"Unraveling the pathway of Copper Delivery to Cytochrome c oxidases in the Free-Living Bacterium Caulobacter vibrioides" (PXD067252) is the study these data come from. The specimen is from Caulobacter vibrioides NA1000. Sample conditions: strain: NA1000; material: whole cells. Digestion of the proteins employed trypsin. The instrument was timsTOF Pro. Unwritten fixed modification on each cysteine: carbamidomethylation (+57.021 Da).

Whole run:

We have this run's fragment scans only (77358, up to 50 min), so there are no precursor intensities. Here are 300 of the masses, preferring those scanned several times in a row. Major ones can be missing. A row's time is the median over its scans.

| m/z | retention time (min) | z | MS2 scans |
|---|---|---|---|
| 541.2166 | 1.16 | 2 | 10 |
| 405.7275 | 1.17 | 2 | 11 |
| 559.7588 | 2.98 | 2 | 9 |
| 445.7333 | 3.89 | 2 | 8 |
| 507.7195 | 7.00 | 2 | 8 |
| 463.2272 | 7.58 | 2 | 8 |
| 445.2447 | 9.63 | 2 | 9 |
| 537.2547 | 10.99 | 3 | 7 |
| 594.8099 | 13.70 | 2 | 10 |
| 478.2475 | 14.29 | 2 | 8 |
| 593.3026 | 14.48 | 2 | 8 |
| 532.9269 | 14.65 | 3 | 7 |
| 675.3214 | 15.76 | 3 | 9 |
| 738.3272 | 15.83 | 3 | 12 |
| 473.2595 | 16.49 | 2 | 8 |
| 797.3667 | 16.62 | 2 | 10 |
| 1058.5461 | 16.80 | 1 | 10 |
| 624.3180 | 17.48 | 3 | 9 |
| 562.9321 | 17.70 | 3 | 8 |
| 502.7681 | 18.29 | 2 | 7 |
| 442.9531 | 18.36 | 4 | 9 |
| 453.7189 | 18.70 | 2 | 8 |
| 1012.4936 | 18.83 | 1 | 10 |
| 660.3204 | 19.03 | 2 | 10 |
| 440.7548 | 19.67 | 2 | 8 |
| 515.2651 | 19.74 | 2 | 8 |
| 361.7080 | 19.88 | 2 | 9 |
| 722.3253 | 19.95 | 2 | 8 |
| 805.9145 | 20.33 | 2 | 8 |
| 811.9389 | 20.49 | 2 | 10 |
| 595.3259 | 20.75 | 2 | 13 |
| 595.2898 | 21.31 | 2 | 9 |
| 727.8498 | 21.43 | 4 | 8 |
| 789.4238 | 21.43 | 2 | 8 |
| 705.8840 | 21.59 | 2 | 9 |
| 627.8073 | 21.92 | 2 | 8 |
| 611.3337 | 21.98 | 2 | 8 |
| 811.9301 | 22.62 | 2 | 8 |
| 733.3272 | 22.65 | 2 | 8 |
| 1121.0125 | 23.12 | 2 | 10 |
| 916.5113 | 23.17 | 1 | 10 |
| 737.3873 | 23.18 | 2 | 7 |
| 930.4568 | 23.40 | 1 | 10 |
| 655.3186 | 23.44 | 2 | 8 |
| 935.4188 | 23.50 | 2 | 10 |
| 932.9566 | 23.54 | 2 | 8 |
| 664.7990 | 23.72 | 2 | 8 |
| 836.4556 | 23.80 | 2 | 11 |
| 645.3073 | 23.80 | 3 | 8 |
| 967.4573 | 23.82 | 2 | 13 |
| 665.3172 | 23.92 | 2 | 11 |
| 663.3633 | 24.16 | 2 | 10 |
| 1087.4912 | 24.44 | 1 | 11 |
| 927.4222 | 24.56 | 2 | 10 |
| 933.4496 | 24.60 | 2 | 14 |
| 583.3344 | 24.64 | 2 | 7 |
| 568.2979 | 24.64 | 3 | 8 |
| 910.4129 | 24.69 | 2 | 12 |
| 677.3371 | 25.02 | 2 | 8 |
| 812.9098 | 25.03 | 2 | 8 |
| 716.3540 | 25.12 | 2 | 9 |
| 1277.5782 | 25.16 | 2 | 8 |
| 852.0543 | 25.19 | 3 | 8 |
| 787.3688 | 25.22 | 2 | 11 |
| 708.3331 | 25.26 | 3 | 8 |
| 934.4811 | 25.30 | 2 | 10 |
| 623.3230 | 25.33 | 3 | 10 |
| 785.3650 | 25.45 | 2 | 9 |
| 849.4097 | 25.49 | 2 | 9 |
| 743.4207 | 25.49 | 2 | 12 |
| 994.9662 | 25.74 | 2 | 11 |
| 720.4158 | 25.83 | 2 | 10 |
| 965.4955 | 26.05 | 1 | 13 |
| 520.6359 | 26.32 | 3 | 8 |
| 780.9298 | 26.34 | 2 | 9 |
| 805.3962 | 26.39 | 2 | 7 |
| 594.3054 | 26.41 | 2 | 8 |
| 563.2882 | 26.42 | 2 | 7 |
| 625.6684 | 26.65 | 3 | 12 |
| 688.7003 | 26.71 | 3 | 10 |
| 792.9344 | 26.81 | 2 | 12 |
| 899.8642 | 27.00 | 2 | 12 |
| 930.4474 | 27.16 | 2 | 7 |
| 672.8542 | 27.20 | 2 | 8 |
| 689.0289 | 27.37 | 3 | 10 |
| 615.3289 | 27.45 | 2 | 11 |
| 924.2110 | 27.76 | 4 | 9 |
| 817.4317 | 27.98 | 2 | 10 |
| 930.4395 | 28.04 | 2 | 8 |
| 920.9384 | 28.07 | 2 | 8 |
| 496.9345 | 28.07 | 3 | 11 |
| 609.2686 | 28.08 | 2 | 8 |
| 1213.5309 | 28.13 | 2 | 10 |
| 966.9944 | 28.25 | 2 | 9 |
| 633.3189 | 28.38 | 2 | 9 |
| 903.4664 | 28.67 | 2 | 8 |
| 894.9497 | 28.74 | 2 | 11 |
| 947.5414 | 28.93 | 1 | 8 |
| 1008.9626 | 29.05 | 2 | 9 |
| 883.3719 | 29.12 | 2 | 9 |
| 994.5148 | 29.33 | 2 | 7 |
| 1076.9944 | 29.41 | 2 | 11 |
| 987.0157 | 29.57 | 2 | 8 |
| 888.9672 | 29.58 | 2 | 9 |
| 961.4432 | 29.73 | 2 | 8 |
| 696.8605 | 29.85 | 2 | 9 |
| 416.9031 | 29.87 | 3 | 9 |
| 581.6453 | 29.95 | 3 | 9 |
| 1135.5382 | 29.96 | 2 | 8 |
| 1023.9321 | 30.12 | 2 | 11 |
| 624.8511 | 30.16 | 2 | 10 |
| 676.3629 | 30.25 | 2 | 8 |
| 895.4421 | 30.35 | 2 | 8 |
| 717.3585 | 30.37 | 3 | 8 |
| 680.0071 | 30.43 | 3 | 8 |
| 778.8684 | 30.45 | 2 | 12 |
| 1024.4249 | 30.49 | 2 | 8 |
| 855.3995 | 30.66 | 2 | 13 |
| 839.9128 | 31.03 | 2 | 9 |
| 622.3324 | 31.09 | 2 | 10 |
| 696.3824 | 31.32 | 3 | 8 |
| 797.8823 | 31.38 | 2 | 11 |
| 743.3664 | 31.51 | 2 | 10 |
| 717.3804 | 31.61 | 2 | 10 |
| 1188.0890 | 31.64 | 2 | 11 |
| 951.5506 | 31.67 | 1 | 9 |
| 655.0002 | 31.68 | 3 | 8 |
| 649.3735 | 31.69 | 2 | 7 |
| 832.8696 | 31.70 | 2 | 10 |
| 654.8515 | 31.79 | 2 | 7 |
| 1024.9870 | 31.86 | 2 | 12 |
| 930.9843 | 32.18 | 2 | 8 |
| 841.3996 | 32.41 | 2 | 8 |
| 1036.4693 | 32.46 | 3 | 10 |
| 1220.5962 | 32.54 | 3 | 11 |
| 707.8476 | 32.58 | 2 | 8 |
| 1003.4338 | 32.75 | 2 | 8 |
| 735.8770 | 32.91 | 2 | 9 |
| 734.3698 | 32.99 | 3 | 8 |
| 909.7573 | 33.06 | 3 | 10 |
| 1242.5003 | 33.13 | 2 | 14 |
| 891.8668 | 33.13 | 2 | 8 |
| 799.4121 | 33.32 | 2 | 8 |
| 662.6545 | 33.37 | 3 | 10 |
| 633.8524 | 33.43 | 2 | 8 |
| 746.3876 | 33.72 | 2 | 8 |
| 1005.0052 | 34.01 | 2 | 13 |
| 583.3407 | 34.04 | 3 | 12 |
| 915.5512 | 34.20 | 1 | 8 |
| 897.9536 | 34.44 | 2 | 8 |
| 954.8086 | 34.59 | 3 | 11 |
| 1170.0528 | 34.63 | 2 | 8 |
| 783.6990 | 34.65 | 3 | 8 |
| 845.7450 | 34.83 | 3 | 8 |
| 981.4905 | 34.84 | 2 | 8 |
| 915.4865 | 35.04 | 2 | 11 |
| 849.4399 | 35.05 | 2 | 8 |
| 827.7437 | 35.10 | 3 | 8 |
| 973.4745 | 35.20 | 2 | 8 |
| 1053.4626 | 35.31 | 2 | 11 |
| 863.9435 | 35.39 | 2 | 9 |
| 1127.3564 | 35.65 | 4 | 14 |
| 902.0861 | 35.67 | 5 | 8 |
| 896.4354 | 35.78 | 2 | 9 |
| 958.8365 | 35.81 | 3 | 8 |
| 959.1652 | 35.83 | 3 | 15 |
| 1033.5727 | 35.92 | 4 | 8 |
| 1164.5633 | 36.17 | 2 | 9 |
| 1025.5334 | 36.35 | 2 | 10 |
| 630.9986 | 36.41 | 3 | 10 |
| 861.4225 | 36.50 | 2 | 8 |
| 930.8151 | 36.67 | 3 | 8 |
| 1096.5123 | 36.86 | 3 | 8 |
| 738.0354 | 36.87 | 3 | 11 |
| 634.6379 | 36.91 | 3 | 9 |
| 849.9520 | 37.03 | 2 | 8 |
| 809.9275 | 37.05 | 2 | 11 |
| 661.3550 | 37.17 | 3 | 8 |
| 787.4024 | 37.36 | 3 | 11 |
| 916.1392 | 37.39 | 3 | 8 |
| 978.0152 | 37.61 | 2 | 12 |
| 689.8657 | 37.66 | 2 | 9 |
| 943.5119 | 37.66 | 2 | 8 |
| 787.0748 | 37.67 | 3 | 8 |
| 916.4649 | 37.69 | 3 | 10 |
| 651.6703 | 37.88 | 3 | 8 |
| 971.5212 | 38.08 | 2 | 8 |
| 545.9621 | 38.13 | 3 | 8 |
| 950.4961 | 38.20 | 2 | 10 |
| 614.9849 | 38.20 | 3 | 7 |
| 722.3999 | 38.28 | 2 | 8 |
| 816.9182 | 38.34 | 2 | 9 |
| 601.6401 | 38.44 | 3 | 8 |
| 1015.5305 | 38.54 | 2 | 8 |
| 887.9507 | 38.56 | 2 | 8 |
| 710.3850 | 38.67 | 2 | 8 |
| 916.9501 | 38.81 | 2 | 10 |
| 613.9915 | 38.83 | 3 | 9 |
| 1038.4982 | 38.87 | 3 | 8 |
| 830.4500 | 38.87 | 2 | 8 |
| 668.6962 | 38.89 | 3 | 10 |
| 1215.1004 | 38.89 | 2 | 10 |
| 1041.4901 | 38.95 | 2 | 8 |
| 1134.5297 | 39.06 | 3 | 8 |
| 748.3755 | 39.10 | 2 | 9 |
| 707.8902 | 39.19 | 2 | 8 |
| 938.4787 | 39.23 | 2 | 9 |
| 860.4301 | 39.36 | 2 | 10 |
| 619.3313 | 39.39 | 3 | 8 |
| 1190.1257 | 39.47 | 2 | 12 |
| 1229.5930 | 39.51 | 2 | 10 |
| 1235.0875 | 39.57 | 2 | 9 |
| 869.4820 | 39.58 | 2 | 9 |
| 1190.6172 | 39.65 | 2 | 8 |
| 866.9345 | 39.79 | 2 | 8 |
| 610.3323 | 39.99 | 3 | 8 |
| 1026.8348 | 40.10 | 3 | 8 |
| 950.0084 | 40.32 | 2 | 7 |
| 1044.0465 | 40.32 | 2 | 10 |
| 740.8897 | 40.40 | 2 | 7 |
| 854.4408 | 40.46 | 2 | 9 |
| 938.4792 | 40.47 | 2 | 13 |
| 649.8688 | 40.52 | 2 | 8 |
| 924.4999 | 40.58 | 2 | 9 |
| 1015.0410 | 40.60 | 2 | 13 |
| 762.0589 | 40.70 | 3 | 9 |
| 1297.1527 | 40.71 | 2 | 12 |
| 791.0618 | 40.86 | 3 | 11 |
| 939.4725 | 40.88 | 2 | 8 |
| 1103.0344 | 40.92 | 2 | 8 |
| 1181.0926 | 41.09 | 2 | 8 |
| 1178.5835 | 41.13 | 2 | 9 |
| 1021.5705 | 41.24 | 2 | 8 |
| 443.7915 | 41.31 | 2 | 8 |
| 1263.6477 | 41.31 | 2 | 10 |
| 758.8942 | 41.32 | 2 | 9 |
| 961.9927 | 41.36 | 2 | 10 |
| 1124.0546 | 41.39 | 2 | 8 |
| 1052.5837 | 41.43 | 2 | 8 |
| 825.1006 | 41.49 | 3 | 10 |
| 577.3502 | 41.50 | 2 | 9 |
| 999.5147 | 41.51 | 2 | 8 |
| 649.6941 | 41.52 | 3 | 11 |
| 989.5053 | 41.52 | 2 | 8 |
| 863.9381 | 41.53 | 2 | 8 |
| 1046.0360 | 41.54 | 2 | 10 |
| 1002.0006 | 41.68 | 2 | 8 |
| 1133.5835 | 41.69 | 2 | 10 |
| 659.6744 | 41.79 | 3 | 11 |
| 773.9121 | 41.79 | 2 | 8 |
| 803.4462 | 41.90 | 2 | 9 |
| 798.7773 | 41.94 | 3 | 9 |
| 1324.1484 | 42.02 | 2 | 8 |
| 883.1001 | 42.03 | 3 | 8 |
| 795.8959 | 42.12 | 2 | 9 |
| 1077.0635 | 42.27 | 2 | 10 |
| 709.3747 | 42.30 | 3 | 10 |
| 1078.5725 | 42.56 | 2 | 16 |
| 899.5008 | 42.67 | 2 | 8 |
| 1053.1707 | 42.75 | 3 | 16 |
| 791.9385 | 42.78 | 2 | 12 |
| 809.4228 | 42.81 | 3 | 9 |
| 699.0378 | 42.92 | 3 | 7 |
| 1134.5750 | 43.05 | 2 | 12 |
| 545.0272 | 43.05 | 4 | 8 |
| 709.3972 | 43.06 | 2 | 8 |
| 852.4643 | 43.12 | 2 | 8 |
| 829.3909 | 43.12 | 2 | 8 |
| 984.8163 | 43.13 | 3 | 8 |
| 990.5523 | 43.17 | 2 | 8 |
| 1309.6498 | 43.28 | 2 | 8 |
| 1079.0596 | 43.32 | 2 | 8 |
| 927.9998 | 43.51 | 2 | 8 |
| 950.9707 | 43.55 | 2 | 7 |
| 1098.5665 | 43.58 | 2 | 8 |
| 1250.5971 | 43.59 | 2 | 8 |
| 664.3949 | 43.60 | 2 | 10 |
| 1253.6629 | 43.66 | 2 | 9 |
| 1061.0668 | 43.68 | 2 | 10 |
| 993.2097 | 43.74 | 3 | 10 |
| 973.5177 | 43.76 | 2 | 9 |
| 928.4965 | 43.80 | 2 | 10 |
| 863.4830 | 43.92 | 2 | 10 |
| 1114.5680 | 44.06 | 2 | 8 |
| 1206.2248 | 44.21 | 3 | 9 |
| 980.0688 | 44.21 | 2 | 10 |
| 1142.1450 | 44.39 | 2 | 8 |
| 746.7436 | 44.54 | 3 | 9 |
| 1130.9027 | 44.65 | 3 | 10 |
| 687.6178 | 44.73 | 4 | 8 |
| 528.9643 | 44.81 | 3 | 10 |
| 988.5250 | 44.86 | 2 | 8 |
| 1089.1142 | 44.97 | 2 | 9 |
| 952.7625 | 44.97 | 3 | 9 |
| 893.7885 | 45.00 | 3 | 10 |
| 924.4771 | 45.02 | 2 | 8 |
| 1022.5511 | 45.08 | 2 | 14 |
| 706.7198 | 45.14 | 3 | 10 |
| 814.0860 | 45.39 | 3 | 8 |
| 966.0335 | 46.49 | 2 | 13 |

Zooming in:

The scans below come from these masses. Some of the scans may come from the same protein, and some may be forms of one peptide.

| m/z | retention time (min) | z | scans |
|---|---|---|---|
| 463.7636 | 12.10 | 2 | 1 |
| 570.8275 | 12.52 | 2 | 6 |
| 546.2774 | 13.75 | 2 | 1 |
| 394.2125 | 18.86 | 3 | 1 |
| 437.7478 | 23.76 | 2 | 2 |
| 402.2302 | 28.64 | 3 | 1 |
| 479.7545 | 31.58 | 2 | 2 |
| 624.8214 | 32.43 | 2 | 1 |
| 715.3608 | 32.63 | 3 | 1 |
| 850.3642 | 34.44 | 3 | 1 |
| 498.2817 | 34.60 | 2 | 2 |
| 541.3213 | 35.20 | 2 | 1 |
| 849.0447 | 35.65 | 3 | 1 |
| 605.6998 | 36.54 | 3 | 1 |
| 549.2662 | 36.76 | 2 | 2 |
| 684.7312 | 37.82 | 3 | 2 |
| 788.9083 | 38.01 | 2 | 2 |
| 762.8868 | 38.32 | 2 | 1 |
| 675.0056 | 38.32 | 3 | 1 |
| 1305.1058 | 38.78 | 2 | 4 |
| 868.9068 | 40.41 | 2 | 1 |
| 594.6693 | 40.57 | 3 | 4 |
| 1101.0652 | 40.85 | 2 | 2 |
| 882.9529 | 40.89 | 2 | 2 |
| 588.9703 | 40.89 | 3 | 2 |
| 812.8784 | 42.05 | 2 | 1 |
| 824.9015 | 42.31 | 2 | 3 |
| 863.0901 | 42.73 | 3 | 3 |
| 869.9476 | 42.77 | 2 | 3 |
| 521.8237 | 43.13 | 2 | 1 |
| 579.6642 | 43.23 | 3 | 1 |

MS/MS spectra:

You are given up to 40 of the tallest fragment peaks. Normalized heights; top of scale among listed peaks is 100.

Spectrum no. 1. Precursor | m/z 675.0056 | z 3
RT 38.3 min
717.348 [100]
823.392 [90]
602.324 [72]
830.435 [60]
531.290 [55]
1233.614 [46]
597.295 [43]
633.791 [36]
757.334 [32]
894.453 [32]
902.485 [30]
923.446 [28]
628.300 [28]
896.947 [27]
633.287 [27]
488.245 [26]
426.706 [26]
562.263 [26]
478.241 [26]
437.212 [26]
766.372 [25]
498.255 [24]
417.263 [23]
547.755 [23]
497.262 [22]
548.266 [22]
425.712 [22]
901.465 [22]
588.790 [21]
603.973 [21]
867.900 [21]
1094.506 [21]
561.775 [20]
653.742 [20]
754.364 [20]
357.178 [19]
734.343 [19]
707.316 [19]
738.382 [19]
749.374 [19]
Ions assigned: y5+ (531.290); y6+ (602.324); y7+ (717.348); y8+ (830.435); y9+ (901.465); b4+ (437.212); b7+ (766.372); b8+ (823.392); b10++ (497.262); b11++ (561.775); b12++ (597.295); b10-H2O++ (488.245); int. EGVA (357.178)
Sequence: LGHETVEGVAEALDADGALR
P(correct): 0.90
Source protein: biotin--[biotin carboxyl-carrier protein] ligase (CCNA_02014, A0A0H3C9M0)

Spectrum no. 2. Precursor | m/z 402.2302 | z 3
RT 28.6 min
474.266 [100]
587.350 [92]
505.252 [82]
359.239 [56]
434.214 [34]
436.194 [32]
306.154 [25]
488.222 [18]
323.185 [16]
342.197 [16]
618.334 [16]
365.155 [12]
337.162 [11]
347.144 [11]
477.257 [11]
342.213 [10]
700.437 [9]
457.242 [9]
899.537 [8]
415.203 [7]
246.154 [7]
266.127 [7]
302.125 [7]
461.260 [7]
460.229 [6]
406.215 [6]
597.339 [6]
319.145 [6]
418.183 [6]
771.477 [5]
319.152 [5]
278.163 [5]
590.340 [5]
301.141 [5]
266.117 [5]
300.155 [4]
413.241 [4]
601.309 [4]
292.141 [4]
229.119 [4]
Ions assigned: y2+ (246.154); y3+ (359.239); y4+ (474.266); y5+ (587.350); y6+ (700.437); y7+ (771.477); y8+ (899.537); b3+ (306.154); b4+ (434.214); b5+ (505.252); b6+ (618.334); y3-NH3+ (342.213); y4-NH3+ (457.242); b5-NH3+ (488.222); b6-NH3+ (601.309); a3+ (278.163); a5+ (477.257); a6+ (590.340); int. ID (229.119); int. HQ (266.127); int. DLA (300.155); int. AHQ (337.162); int. AIID (413.241)
Sequence: PAHQAIIDLAR
P(correct): 0.99
Source protein: Inosine-uridine nucleoside N-ribohydrolase (CCNA_02698, A0A0H3CBA8)

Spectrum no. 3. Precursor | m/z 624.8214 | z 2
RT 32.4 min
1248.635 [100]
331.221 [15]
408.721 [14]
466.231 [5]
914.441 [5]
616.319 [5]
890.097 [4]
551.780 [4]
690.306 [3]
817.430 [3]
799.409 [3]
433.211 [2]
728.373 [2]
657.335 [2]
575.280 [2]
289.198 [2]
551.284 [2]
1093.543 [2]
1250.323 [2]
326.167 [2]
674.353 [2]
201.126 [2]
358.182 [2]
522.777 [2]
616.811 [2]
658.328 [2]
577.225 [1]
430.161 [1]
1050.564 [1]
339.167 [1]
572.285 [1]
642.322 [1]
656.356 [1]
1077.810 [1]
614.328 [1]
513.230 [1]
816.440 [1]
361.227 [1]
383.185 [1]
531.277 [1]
Ions assigned: y2+ (331.221); y5+ (674.353); y7+ (816.440); y7++ (408.721); y8++ (466.231); y9++ (522.777); y10++ (551.284); b4+ (433.211); b6+ (575.280); b7+ (690.306); y5-H2O+ (656.356); y5-NH3+ (657.335); y6-NH3+ (728.373); y7-NH3+ (799.409); y8-NH3+ (914.441); prec-NH3++ (616.319); prec+ (1248.635)
Sequence: FGLDAADLDRR
P(correct): 0.99
Source protein: ATP-dependent protease subunit (CCNA_02072, A0A0H3C846)

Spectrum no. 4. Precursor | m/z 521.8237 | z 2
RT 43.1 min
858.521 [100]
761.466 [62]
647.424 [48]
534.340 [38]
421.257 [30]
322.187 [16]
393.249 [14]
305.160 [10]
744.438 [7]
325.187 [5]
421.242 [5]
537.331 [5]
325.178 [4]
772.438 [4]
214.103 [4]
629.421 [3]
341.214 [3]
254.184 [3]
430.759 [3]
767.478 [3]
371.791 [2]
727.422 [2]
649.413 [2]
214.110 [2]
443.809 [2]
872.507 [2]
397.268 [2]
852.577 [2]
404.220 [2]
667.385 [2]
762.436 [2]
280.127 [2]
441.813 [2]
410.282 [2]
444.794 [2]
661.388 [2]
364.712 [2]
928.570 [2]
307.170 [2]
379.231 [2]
Ions assigned: nothing assigned
Sequence: no peptide assigned

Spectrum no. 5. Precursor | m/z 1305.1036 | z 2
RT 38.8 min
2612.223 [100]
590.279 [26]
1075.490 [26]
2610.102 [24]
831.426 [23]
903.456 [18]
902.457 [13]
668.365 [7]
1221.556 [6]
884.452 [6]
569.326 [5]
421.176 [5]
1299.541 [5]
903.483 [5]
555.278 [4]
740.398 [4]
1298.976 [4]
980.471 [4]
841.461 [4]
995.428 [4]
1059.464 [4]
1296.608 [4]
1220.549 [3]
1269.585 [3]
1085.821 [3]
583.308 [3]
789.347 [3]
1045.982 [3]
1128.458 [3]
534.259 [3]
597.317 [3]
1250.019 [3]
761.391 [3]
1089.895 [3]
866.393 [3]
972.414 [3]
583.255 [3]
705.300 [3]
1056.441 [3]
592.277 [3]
Ions assigned: nothing assigned
Sequence: no reliable match
Several fragments fit a peptide of similar m/z: APSIGELYAPQSNGFPTATDPCSAR (2+), giving b6+ (555.278); b7+ (668.365); y6+ (705.300); b8+ (831.426); b9+ (902.457); y10+ (1075.490)

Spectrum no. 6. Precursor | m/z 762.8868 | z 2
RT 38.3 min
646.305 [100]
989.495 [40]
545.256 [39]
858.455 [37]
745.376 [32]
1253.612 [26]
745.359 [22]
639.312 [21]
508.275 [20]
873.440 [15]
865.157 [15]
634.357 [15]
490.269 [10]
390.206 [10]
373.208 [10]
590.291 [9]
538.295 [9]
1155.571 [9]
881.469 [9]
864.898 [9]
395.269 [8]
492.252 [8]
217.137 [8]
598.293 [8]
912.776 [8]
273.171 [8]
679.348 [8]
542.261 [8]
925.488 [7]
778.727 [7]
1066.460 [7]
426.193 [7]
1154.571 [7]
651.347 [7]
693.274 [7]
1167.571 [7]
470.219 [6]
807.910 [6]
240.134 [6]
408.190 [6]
Ions assigned: y5+ (545.256); y6+ (646.305); y7+ (745.376); y8+ (858.455); y9+ (989.495); y11+ (1253.612); b4+ (373.208)
Sequence: TGITYMLVTPADDK
P(correct): 0.99
Source protein: DEAD-box ATP-dependent RNA helicase RhpA (rhlB, A0A0H3C8I9)

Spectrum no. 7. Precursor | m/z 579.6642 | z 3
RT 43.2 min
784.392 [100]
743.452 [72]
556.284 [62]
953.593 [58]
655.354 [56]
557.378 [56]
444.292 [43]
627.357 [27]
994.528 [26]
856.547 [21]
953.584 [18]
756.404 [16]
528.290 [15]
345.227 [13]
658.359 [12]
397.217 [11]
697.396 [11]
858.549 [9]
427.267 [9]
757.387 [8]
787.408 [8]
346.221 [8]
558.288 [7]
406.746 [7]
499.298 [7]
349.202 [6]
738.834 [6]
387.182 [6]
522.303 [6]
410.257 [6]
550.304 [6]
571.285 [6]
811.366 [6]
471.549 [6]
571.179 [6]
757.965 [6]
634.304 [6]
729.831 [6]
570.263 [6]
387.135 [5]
Ions assigned: y3+ (345.227); y4+ (444.292); y5+ (557.378); y6+ (743.452); y7+ (856.547); y8+ (953.593); b6+ (556.284); b7+ (655.354); b8+ (784.392); b10+ (994.528); y4-NH3+ (427.267); a6+ (528.290); a7+ (627.357); a8+ (756.404)
Sequence: RAEAGAVEPLWLVGLR
P(correct): 0.99
Source protein: biotin--[biotin carboxyl-carrier protein] ligase (CCNA_02014, A0A0H3C9M0)

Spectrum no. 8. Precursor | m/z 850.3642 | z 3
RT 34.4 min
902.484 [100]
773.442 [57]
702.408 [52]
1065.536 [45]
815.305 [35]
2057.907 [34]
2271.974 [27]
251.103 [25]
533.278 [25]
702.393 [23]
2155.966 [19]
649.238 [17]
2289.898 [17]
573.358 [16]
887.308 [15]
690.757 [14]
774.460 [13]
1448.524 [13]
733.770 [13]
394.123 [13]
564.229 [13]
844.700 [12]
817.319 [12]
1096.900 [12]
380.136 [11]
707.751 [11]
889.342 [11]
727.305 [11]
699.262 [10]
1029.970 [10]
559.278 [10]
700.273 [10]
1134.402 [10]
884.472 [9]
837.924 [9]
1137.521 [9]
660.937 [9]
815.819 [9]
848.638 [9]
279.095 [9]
Ions assigned: y5+ (573.358); y6+ (702.408); y7+ (773.442); y8+ (902.484); y9+ (1065.536); y9++ (533.278); y19+ (2155.966); b2+ (279.095); b3+ (394.123); b5+ (564.229); b6+ (727.305); b12++ (699.262); b20+ (2289.898); y8-H2O+ (884.472); b13-H2O++ (733.770); b14-H2O++ (815.305); a2+ (251.103); prec-NH3+++ (844.700)
Sequence: DYDVAYHDDSDTSYEAEDVVIK
P(correct): 0.99
Source protein: Nucleotidyltransferase family protein (CCNA_03330, A0A0H3CBB4)

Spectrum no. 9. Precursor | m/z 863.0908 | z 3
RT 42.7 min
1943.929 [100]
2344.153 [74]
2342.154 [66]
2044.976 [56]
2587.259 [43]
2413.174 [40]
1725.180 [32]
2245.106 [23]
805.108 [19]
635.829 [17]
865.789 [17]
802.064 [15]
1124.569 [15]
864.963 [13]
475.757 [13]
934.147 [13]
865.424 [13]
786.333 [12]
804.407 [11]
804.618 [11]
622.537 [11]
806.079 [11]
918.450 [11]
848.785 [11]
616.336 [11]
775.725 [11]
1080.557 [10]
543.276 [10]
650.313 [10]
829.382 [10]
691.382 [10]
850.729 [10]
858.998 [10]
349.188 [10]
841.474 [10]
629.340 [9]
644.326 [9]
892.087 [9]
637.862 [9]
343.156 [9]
Ions assigned: y11++ (635.829); y18+ (1943.929); y19+ (2044.976); y21+ (2245.106); y22+ (2342.154); b4+ (343.156); b6+ (543.276); b7+ (644.326); b24+ (2413.174); prec+ (2587.259)
Sequence: SSAPSLTPAGGFEDPFADFPPARPR
P(correct): 0.90
Source protein: Pilus assembly protein CpaE (CA606_00480, A0A290MGK5)

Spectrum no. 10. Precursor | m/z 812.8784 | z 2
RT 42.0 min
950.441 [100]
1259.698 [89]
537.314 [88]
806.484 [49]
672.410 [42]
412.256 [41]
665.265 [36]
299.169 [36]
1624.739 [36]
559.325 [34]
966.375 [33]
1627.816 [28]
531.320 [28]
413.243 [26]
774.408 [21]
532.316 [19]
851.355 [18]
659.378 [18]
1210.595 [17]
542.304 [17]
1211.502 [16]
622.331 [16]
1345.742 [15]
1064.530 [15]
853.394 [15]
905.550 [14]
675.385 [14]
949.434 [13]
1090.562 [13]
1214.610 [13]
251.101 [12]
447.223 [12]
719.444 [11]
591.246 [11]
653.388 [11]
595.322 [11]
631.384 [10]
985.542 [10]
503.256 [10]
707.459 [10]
Ions assigned: y6+ (665.265); y7+ (851.355); y8+ (966.375); b4+ (413.243); b6+ (659.378); b7+ (774.408); b5-H2O+ (542.304); a6+ (631.384); prec+ (1624.739)
Sequence: LGIEFVDWGCSGER
P(correct): 0.90
Source protein: Pyridine nucleotide-disulfide oxidoreductase (CCNA_01598, A0A0H3C8H6)
Likely interfering peptide: DYSPQEVSAFILQK (2+), giving b5+ (591.246); y6+ (719.444); y7+ (806.484); y8+ (905.550); y11+ (1259.698)

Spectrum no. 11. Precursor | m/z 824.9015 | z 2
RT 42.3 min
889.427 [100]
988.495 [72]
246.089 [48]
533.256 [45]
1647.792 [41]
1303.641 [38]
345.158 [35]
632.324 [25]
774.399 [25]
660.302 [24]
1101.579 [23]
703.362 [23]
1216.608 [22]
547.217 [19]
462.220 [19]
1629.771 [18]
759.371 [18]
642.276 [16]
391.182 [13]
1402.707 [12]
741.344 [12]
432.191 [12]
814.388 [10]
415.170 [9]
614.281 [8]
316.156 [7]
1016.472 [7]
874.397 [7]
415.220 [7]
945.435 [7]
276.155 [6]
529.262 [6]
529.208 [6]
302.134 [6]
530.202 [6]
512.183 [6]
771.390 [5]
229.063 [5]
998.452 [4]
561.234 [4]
Ions assigned: nothing assigned
Sequence: not identified

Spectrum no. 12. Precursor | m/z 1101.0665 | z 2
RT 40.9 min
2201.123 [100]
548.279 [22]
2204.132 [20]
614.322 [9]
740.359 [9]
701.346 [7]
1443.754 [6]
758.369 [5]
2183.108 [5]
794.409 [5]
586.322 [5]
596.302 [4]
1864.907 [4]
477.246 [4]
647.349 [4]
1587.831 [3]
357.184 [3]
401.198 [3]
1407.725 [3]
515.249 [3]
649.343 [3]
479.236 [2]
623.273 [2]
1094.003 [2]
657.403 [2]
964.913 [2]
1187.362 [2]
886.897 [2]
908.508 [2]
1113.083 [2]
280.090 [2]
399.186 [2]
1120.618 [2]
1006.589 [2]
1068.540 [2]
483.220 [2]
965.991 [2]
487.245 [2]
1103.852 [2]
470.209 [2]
Ions assigned: y4+ (477.246); y5+ (548.279); y6+ (647.349); y7+ (794.409); y10+ (1120.618); y13+ (1443.754); y15+ (1587.831); b4+ (401.198); b6+ (515.249); b7+ (614.322); b8+ (701.346); b9+ (758.369); b15+ (1407.725); b7-H2O+ (596.302); b9-H2O+ (740.359); a7+ (586.322); prec+ (2201.123)
Sequence: SALEGGVSGPPENVLFVATSNR
P(correct): 0.90
Source protein: ATP-dependent protease subunit (CCNA_02072, A0A0H3C846)

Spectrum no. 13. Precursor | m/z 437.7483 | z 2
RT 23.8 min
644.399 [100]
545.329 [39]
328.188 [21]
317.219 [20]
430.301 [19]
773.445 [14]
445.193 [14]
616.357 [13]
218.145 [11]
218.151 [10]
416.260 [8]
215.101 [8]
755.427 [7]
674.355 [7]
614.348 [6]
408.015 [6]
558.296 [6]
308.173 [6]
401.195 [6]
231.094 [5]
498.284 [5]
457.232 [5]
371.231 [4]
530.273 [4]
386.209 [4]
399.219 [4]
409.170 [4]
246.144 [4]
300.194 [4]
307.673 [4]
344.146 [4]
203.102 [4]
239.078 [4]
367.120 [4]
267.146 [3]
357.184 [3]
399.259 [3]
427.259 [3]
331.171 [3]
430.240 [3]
Ions assigned: y2+ (218.151); y3+ (317.219); y4+ (430.301); y5+ (545.329); y6+ (644.399); y7+ (773.445); b2+ (231.094); b4+ (445.193); y3-NH3+ (300.194); y7-H2O+ (755.427); a2+ (203.102); int. VD (215.101); int. VDI (328.188); int. EVD (344.146); int. EVDI (457.232)
Sequence: TEVDIVAK
P(correct): 0.99
Source protein: DEAD-box ATP-dependent RNA helicase RhpA (rhlB, A0A0H3C8I9)

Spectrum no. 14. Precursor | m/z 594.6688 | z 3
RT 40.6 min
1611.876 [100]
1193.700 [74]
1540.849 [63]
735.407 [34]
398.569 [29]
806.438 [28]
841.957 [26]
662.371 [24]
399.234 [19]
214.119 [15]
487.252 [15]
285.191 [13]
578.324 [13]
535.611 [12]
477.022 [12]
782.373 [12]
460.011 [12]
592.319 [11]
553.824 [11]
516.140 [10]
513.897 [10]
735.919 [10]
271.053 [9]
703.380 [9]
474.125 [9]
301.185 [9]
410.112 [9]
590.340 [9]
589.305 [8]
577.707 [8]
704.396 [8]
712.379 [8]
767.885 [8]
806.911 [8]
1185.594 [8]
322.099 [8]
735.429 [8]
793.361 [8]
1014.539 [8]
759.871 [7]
Ions assigned: y10+ (1193.700); y12++ (735.407); y13+ (1540.849); y14+ (1611.876); y14++ (806.438); y15++ (841.957); b6+ (589.305); int. AAA (214.119)
Sequence: VAAAFEPPLRDLVEVR
P(correct): 0.90
Source protein: Nucleotidyltransferase family protein (CCNA_03330, A0A0H3CBB4)

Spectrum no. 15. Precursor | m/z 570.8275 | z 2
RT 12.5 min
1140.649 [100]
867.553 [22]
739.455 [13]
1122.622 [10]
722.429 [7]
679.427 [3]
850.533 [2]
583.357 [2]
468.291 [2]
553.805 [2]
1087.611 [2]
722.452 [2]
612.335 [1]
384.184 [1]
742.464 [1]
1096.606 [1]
Ions assigned: y6+ (739.455); y7+ (867.553); b6+ (612.335); y6-NH3+ (722.429); y7-NH3+ (850.533); b4-H2O+ (384.184); prec+ (1140.649); int. PLTR (468.291)
Sequence: GTDKPLTRPR
P(correct): 0.90
Source protein: Inosine-uridine nucleoside N-ribohydrolase (CCNA_02698, A0A0H3CBA8)

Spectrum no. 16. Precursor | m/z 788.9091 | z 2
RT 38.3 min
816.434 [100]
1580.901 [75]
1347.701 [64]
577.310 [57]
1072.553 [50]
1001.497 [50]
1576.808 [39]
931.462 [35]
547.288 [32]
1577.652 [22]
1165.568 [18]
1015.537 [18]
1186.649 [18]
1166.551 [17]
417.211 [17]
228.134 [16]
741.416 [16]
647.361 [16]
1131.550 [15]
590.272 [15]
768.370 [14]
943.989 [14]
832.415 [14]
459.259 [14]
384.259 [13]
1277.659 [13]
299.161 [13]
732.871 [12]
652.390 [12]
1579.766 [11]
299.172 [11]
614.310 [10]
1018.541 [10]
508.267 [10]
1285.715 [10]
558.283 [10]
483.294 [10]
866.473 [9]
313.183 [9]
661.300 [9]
Ions assigned: y5+ (577.310); y8+ (816.434); y9+ (931.462); y11+ (1165.568); b3+ (228.134); b4+ (299.172); prec+ (1576.808); int. APFT (417.211)
Sequence: AVGALYADPAAPFTGR
P(correct): 0.90
Source protein: Pilus assembly protein CpaE (CA606_00480, A0A290MGK5)

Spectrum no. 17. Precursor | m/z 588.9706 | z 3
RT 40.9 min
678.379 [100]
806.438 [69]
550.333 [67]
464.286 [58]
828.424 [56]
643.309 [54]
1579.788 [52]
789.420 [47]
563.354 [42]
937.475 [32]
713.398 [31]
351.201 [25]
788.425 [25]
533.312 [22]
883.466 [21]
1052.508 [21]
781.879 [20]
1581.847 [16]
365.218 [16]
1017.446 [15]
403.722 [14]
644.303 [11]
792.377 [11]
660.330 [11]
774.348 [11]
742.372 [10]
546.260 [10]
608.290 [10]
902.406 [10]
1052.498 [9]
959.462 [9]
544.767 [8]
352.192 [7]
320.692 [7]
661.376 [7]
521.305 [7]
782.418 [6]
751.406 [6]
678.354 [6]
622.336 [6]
Ions assigned: y3+ (351.201); y4+ (464.286); y5+ (563.354); y6+ (678.379); y7+ (806.438); y7++ (403.722); y8+ (937.475); y9+ (1052.508); y10++ (608.290); y14+ (1579.788); b6+ (550.333); b7+ (713.398); b8+ (828.424); b9+ (959.462); y7-H2O+ (788.425); y7-NH3+ (789.420); y14-NH3++ (781.879); b6-NH3+ (533.312); int. PPGL (365.218); int. PPGLYD (643.309)
Sequence: GKPPGLYDMQDVLGFK
P(correct): 0.99
Source protein: 4-hydroxy-tetrahydrodipicolinate reductase (dapB, Q9A2L1)

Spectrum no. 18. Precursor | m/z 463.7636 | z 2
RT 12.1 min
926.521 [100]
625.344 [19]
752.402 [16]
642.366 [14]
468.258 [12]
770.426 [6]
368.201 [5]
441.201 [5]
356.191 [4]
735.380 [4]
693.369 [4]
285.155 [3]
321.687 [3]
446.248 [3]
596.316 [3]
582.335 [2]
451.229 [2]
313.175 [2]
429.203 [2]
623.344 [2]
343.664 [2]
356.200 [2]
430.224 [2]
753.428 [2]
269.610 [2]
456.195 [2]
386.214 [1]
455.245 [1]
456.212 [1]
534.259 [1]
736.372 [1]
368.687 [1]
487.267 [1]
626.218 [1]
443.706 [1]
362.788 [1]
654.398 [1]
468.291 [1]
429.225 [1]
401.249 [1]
Ions assigned: y3+ (446.248); y5+ (642.366); y5++ (321.687); y6+ (770.426); b3+ (285.155); b7+ (752.402); y5-NH3+ (625.344); y5-NH3++ (313.175); b7-NH3+ (735.380); prec-NH3++ (455.245); int. PVRD (468.258)
Sequence: GVQPVRDR
P(correct): 0.98
Source protein: DEAD-box ATP-dependent RNA helicase RhpA (rhlB, A0A0H3C8I9)

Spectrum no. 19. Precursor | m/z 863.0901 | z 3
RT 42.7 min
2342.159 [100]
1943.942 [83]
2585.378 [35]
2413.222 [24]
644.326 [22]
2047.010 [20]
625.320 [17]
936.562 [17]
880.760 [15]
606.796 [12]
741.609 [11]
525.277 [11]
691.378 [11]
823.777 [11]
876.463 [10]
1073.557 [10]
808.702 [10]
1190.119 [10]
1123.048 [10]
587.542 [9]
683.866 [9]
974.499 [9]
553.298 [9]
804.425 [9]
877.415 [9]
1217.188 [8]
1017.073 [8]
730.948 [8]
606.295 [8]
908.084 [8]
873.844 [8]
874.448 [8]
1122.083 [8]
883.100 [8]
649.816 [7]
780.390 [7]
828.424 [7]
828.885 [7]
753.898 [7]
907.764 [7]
The same precursor as scan 9 and at about the same time. The peaks in common include scan 9's b7+, y18+ and y22+.
Ions assigned: y18+ (1943.942); y21++ (1123.048); y22+ (2342.159); b7+ (644.326)
Sequence: SSAPSLTPAGGFEDPFADFPPARPR
P(correct): 0.60
Other candidates: something unlisted (confidence 0.40)
Source protein: Pilus assembly protein CpaE (CA606_00480, A0A290MGK5), if the peptide is right

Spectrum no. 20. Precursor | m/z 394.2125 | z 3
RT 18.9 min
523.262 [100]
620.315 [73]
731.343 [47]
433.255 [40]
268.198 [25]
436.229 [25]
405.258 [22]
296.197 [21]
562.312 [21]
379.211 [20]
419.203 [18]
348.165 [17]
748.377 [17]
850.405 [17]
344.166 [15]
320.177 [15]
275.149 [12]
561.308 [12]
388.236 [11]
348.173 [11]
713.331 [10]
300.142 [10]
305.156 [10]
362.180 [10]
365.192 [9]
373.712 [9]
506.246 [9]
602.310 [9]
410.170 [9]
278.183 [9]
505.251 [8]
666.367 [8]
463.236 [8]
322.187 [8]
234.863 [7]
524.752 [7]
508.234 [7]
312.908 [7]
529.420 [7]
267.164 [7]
Ions assigned: nothing assigned
Sequence: unidentified

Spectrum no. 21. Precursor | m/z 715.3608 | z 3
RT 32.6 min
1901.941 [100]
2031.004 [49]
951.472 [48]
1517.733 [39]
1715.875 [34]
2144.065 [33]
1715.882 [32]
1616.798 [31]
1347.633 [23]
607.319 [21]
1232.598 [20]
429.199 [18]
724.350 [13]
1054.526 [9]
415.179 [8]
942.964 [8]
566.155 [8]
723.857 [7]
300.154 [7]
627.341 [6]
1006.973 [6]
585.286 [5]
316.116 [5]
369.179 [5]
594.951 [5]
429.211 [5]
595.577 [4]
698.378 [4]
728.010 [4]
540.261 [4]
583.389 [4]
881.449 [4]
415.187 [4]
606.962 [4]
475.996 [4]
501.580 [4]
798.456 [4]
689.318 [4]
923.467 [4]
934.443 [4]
Ions assigned: y5+ (607.319); y10+ (1232.598); y11+ (1347.633); y12++ (723.857); y13+ (1517.733); y14+ (1616.798); y15+ (1715.875); y17+ (1901.941); y17++ (951.472); y18+ (2031.004); b3+ (300.154); b4+ (429.199); b6+ (627.341); b7+ (698.378); y17-NH3++ (942.964); y18-H2O++ (1006.973); prec+ (2144.065); int. EGE (316.116)
Sequence: IEGEVVAVDQRPEDGFVER
P(correct): 0.99
Source protein: Pyridine nucleotide-disulfide oxidoreductase (CCNA_01598, A0A0H3C8H6)

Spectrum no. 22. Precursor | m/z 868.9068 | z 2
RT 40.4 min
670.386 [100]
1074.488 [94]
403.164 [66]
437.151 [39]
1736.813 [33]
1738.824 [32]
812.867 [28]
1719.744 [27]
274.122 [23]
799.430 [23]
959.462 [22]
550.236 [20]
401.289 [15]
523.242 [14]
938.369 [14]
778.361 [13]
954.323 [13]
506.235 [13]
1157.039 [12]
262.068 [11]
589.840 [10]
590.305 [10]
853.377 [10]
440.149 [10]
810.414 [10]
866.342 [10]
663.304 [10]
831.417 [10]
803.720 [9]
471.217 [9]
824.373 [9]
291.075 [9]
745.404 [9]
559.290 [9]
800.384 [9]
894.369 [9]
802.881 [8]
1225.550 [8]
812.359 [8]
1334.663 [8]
Ions assigned: y3+ (401.289); y6+ (670.386); y7+ (799.430); y8+ (959.462); y9+ (1074.488); y13++ (812.359); b2+ (274.122); b3+ (403.164); b4+ (550.236); b7+ (938.369); int. CEF (437.151)
Sequence: ICEFLDCEPGDILR
P(correct): 0.99
Source protein: Cro/CI family transcriptional regulator (CCNA_03379, A0A0H3CER7)

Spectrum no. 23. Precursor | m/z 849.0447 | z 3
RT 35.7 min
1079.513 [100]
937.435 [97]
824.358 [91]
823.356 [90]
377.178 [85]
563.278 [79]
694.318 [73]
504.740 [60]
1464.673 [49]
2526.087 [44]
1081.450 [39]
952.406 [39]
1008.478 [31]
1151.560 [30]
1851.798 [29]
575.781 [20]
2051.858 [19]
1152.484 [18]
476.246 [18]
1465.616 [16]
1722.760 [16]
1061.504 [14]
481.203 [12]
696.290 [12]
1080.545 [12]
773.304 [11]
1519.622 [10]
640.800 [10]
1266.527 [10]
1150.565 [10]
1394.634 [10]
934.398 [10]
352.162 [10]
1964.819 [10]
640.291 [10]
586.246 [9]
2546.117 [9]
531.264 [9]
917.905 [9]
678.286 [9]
Ions assigned: y3+ (377.178); y4+ (476.246); y5+ (563.278); y6+ (694.318); y7+ (823.356); y8+ (952.406); y9+ (1081.450); y10+ (1152.484); y11+ (1266.527); b3+ (352.162); b4+ (481.203); b6+ (696.290); b8+ (824.358); b9+ (937.435); b10+ (1008.478); b10++ (504.740); b11+ (1079.513); b12+ (1150.565); b12++ (575.781); b13++ (640.291); b15+ (1464.673); b17+ (1722.760); b18+ (1851.798); y8-H2O+ (934.398); y14-H2O+ (1519.622); b6-H2O+ (678.286); b11-H2O+ (1061.504); b19-H2O+ (1964.819); b20-H2O+ (2051.858)
Sequence: DHVESQGAIAAAENAEEEMSVSDR
P(correct): 0.99
Source protein: ATP-dependent protease subunit (CCNA_02072, A0A0H3C846)

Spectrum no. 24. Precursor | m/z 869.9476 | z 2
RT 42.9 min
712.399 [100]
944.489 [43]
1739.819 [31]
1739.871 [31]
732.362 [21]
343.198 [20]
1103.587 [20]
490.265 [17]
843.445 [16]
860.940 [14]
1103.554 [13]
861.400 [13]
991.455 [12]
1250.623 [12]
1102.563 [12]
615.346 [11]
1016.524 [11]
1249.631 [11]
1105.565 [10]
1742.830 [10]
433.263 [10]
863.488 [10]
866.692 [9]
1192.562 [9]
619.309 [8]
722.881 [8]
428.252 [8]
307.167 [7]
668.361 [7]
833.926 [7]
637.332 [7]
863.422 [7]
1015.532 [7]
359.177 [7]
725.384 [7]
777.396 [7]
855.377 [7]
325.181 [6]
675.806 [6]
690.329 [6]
Ions assigned: y5+ (615.346); y6+ (712.399); y7+ (843.445); y8+ (944.489); y9+ (1015.532); y10+ (1102.563); y11+ (1249.631); b3+ (343.198); b4+ (490.265); b5+ (637.332); y12-NH3++ (690.329); b3-H2O+ (325.181); b7-H2O+ (777.396); prec-H2O++ (860.940); y11+ 13C (1250.623)
Sequence: QTLFFSATMPPEITR
P(correct): 0.99
Source protein: DEAD-box ATP-dependent RNA helicase RhpA (rhlB, A0A0H3C8I9)

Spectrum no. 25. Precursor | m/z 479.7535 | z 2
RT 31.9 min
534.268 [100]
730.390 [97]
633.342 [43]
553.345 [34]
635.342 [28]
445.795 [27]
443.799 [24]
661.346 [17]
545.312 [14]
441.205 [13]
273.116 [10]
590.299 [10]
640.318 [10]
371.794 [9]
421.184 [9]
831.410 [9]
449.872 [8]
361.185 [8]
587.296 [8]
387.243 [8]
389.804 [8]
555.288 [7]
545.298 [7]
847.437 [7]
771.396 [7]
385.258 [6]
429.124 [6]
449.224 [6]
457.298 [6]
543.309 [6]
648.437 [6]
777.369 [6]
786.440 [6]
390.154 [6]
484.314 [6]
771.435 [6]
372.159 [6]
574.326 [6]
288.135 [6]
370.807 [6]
Ions assigned: y3+ (421.184); y4+ (534.268); y5+ (633.342); y6+ (730.390); y2-NH3+ (273.116)
Sequence: LDPVLMDR
P(correct): 0.99
Source protein: Pilus assembly protein CpaE (CA606_00480, A0A290MGK5)

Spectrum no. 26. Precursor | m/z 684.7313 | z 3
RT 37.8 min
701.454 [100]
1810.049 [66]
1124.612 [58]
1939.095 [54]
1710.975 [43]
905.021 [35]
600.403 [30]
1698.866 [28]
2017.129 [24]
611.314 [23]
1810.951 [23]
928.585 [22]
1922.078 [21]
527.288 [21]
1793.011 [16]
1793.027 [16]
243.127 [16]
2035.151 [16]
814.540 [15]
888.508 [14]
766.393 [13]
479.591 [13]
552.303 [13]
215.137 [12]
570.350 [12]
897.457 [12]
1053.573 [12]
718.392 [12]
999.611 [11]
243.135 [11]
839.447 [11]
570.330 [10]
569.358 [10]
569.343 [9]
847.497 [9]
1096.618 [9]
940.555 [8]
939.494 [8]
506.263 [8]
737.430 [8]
Ions assigned: y5+ (600.403); y6+ (701.454); y7+ (814.540); y8+ (928.585); y9+ (999.611); y16+ (1710.975); y17+ (1810.049); y18+ (1939.095); b2+ (243.135); b5+ (569.343); b7+ (737.430); b10+ (1053.573); b10++ (527.288); b11+ (1124.612); y10-NH3+ (1096.618); y16-NH3++ (847.497); y17-NH3+ (1793.027); y18-NH3+ (1922.078); b5-NH3+ (552.303); b12-NH3++ (611.314); b14-NH3++ (718.392); a2+ (215.137)
Sequence: IEVARPATTNANITQLLVK
P(correct): 0.99
Source protein: DEAD-box ATP-dependent RNA helicase RhpA (rhlB, A0A0H3C8I9)

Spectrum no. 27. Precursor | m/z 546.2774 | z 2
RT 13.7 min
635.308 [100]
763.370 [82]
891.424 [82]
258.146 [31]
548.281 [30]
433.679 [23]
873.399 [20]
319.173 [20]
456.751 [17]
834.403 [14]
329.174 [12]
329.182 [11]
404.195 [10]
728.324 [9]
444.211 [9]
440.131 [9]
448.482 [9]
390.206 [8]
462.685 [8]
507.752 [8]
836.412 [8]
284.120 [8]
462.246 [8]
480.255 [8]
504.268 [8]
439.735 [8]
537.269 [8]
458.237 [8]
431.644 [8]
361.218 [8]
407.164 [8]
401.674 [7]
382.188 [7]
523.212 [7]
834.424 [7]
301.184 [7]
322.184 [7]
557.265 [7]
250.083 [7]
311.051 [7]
Ions assigned: y3+ (319.173); y4+ (390.206); y6+ (548.281); y7+ (635.308); y8+ (763.370); y8++ (382.188); y9+ (834.403); y10+ (891.424); b3+ (258.146); b4+ (329.182); a4+ (301.184); prec-H2O++ (537.269)
Sequence: SLGAQSSAAGSR
P(correct): 0.99
Source protein: Type I secretion protein CdzB, adaptor (cdzB, A0A0H3C5E3)

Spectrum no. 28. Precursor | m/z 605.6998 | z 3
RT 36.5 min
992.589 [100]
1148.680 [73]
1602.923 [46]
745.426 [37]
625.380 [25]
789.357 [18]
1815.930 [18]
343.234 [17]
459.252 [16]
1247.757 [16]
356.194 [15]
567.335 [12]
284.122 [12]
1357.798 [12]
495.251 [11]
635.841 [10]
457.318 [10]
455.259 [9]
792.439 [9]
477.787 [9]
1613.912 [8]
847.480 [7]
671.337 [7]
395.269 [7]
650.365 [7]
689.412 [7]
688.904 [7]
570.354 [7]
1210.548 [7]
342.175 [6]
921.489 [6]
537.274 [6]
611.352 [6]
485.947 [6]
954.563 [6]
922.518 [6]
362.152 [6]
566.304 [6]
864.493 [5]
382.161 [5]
Ions assigned: y3+ (343.234); y9+ (992.589); y11+ (1148.680); y12+ (1247.757); y14++ (745.426); y15+ (1602.923); b11++ (567.335); y13-H2O+ (1357.798); int. NQV (342.175); int. LNQ (356.194); int. VLNQ (455.259); int. PGRPE (537.274); int. PGRPEI (650.365)
Sequence: LVLNQVGVPGRPEIPVK
P(correct): 0.90
Source protein: Pilus assembly protein CpaE (CA606_00480, A0A290MGK5)

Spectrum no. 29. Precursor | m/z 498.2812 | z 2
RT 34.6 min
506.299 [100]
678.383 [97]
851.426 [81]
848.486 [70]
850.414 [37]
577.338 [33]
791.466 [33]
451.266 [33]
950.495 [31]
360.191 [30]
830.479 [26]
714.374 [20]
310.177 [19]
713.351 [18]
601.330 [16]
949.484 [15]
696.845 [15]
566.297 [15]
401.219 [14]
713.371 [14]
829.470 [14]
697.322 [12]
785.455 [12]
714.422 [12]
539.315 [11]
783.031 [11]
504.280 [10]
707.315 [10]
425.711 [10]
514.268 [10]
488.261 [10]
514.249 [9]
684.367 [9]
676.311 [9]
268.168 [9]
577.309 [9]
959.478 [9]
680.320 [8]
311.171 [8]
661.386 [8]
Ions assigned: y2+ (310.177); y4+ (506.299); y5+ (577.338); y6+ (678.383); y7+ (791.466); y8+ (848.486); y8-H2O+ (830.479); b4-H2O+ (401.219); int. APV (268.168); int. PVY (360.191)
Sequence: FGLTAPVYK
P(correct): 0.99
Source protein: Inosine-uridine nucleoside N-ribohydrolase (CCNA_02698, A0A0H3CBA8)

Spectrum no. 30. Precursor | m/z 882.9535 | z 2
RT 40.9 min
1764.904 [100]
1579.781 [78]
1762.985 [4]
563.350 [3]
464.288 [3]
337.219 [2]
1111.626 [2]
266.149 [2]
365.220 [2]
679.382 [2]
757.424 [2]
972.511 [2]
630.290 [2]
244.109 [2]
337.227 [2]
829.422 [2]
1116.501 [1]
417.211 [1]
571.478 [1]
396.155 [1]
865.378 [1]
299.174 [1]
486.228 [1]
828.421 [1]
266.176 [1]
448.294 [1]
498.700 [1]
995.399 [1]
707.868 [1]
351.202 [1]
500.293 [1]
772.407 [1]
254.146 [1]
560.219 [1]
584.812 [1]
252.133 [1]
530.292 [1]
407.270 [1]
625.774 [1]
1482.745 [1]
The same neutral mass as scan 17, at another charge and at about the same time. Recurring here: scan 17's b8+, y3+, y4+, y5+ and y14+.
Ions assigned: y3+ (351.202); y4+ (464.288); y5+ (563.350); y13+ (1482.745); y14+ (1579.781); b8+ (828.421); b13++ (707.868); b3-NH3+ (266.149); prec+ (1764.904); int. PPG (252.133); int. PPGL (365.220)
Sequence: GKPPGLYDMQDVLGFK
P(correct): 0.90
Source protein: 4-hydroxy-tetrahydrodipicolinate reductase (dapB, Q9A2L1)

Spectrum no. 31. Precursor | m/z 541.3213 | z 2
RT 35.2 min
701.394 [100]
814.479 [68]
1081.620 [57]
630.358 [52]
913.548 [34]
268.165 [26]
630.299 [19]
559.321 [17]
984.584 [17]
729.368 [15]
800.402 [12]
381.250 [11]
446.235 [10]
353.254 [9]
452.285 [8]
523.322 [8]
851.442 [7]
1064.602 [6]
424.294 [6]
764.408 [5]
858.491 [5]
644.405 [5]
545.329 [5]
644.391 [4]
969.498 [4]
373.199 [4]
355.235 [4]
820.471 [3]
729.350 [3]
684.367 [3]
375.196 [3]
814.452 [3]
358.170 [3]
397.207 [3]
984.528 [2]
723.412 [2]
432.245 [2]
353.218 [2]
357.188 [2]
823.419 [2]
Ions assigned: nothing assigned
Sequence: no peptide assigned

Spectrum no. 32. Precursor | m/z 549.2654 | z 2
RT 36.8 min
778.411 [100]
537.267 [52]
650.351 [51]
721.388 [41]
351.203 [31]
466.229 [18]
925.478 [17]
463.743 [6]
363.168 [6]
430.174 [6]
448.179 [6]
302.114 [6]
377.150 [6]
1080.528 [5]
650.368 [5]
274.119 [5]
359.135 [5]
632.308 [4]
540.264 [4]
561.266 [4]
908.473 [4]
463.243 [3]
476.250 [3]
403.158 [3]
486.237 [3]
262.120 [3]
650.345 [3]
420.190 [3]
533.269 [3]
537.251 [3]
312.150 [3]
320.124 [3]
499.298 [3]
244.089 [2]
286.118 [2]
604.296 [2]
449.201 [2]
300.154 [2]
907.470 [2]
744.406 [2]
Ions assigned: y3+ (351.203); y4+ (466.229); y5+ (537.267); y6+ (650.351); y7+ (721.388); y8+ (778.411); y9+ (925.478); y9++ (463.243); b3+ (320.124); b4+ (377.150); b5+ (448.179); b6+ (561.266); b7+ (632.308); y4-NH3+ (449.201); y9-H2O+ (907.470); b3-H2O+ (302.114); b4-H2O+ (359.135); b5-H2O+ (430.174); a5+ (420.190); a6+ (533.269); prec-H2O++ (540.264); int. LAD (300.154)
Sequence: GDFGALADGFK
P(correct): 0.99
Source protein: Formyltetrahydrofolate deformylase (purU, A0A0H3CE68)

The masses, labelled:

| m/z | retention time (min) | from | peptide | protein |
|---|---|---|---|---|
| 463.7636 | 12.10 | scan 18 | GVQPVRDR | rhlB |
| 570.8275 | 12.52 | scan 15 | GTDKPLTRPR | Inosine-uridine nucleoside N-ribohydrolase (A0A0H3CBA8) |
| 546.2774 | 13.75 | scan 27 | SLGAQSSAAGSR | cdzB |
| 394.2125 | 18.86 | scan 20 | unassigned | - |
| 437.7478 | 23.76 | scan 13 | TEVDIVAK | rhlB |
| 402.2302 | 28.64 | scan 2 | PAHQAIIDLAR | Inosine-uridine nucleoside N-ribohydrolase (A0A0H3CBA8) |
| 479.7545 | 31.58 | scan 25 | LDPVLMDR | Pilus assembly protein CpaE (A0A290MGK5) |
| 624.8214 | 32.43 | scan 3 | FGLDAADLDRR | ATP-dependent protease subunit (A0A0H3C846) |
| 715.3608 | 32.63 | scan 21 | IEGEVVAVDQRPEDGFVER | Pyridine nucleotide-disulfide oxidoreductase (A0A0H3C8H6) |
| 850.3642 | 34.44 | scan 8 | DYDVAYHDDSDTSYEAEDVVIK | Nucleotidyltransferase family protein (A0A0H3CBB4) |
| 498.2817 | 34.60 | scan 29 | FGLTAPVYK | Inosine-uridine nucleoside N-ribohydrolase (A0A0H3CBA8) |
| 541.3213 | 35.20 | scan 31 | unassigned | - |
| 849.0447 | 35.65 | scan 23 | DHVESQGAIAAAENAEEEMSVSDR | ATP-dependent protease subunit (A0A0H3C846) |
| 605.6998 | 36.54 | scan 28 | LVLNQVGVPGRPEIPVK | Pilus assembly protein CpaE (A0A290MGK5) |
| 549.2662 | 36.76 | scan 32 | GDFGALADGFK | purU |
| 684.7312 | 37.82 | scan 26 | IEVARPATTNANITQLLVK | rhlB |
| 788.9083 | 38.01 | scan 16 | AVGALYADPAAPFTGR | Pilus assembly protein CpaE (A0A290MGK5) |
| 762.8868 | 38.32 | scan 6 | TGITYMLVTPADDK | rhlB |
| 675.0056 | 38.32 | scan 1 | LGHETVEGVAEALDADGALR | biotin--[biotin carboxyl-carrier protein] ligase (A0A0H3C9M0) |
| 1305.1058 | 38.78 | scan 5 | unassigned | - |
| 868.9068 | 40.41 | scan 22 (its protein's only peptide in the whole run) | ICEFLDCEPGDILR | Cro/CI family transcriptional regulator (A0A0H3CER7) (rests on one peptide) |
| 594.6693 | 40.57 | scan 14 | VAAAFEPPLRDLVEVR | Nucleotidyltransferase family protein (A0A0H3CBB4) |
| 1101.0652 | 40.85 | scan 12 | SALEGGVSGPPENVLFVATSNR | ATP-dependent protease subunit (A0A0H3C846) |
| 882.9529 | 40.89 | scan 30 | GKPPGLYDMQDVLGFK | dapB |
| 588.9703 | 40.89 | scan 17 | GKPPGLYDMQDVLGFK | dapB |
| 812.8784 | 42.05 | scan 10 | LGIEFVDWGCSGER | Pyridine nucleotide-disulfide oxidoreductase (A0A0H3C8H6) |
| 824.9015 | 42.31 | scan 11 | unassigned | - |
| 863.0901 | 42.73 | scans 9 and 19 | SSAPSLTPAGGFEDPFADFPPARPR | Pilus assembly protein CpaE (A0A290MGK5) |
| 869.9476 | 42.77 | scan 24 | QTLFFSATMPPEITR | rhlB |
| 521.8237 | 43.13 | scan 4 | unassigned | - |
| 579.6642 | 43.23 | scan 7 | RAEAGAVEPLWLVGLR | biotin--[biotin carboxyl-carrier protein] ligase (A0A0H3C9M0) |

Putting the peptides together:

- Scans 1 and 7: 2 peptides of biotin--[biotin carboxyl-carrier protein] ligase (CCNA_02014, A0A0H3C9M0). These scans cover residues 28-43 and 210-229 of its 250 residues.
- Scans 2, 15 and 29: 3 peptides of Inosine-uridine nucleoside N-ribohydrolase (CCNA_02698, A0A0H3CBA8). These scans cover residues 58-76 and 106-116 of its 323 residues.
- Scans 3, 12 and 23: 3 peptides of ATP-dependent protease subunit (CCNA_02072, A0A0H3C846). These scans cover residues 159-180, 187-210 and 236-246 of its 279 residues.
- Scans 6, 13, 18, 24 and 26: 5 peptides of DEAD-box ATP-dependent RNA helicase RhpA (rhlB, A0A0H3C8I9). These scans cover residues 180-194, 206-224, 257-264, 343-356 and 484-491 of its 517 residues.
- Scans 8 and 14: 2 peptides of Nucleotidyltransferase family protein (CCNA_03330, A0A0H3CBB4). These scans cover residues 60-81 and 83-98 of its 194 residues.
- Scans 9, 16, 25 and 28: 4 peptides of Pilus assembly protein CpaE (CA606_00480, A0A290MGK5). These scans cover residues 29-53, 243-258, 324-331 and 429-445 of its 517 residues. Scan 19 may belong here too.
- Scans 10 and 21: 2 peptides of Pyridine nucleotide-disulfide oxidoreductase (CCNA_01598, A0A0H3C8H6). These scans cover residues 79-92 and 181-199 of its 503 residues.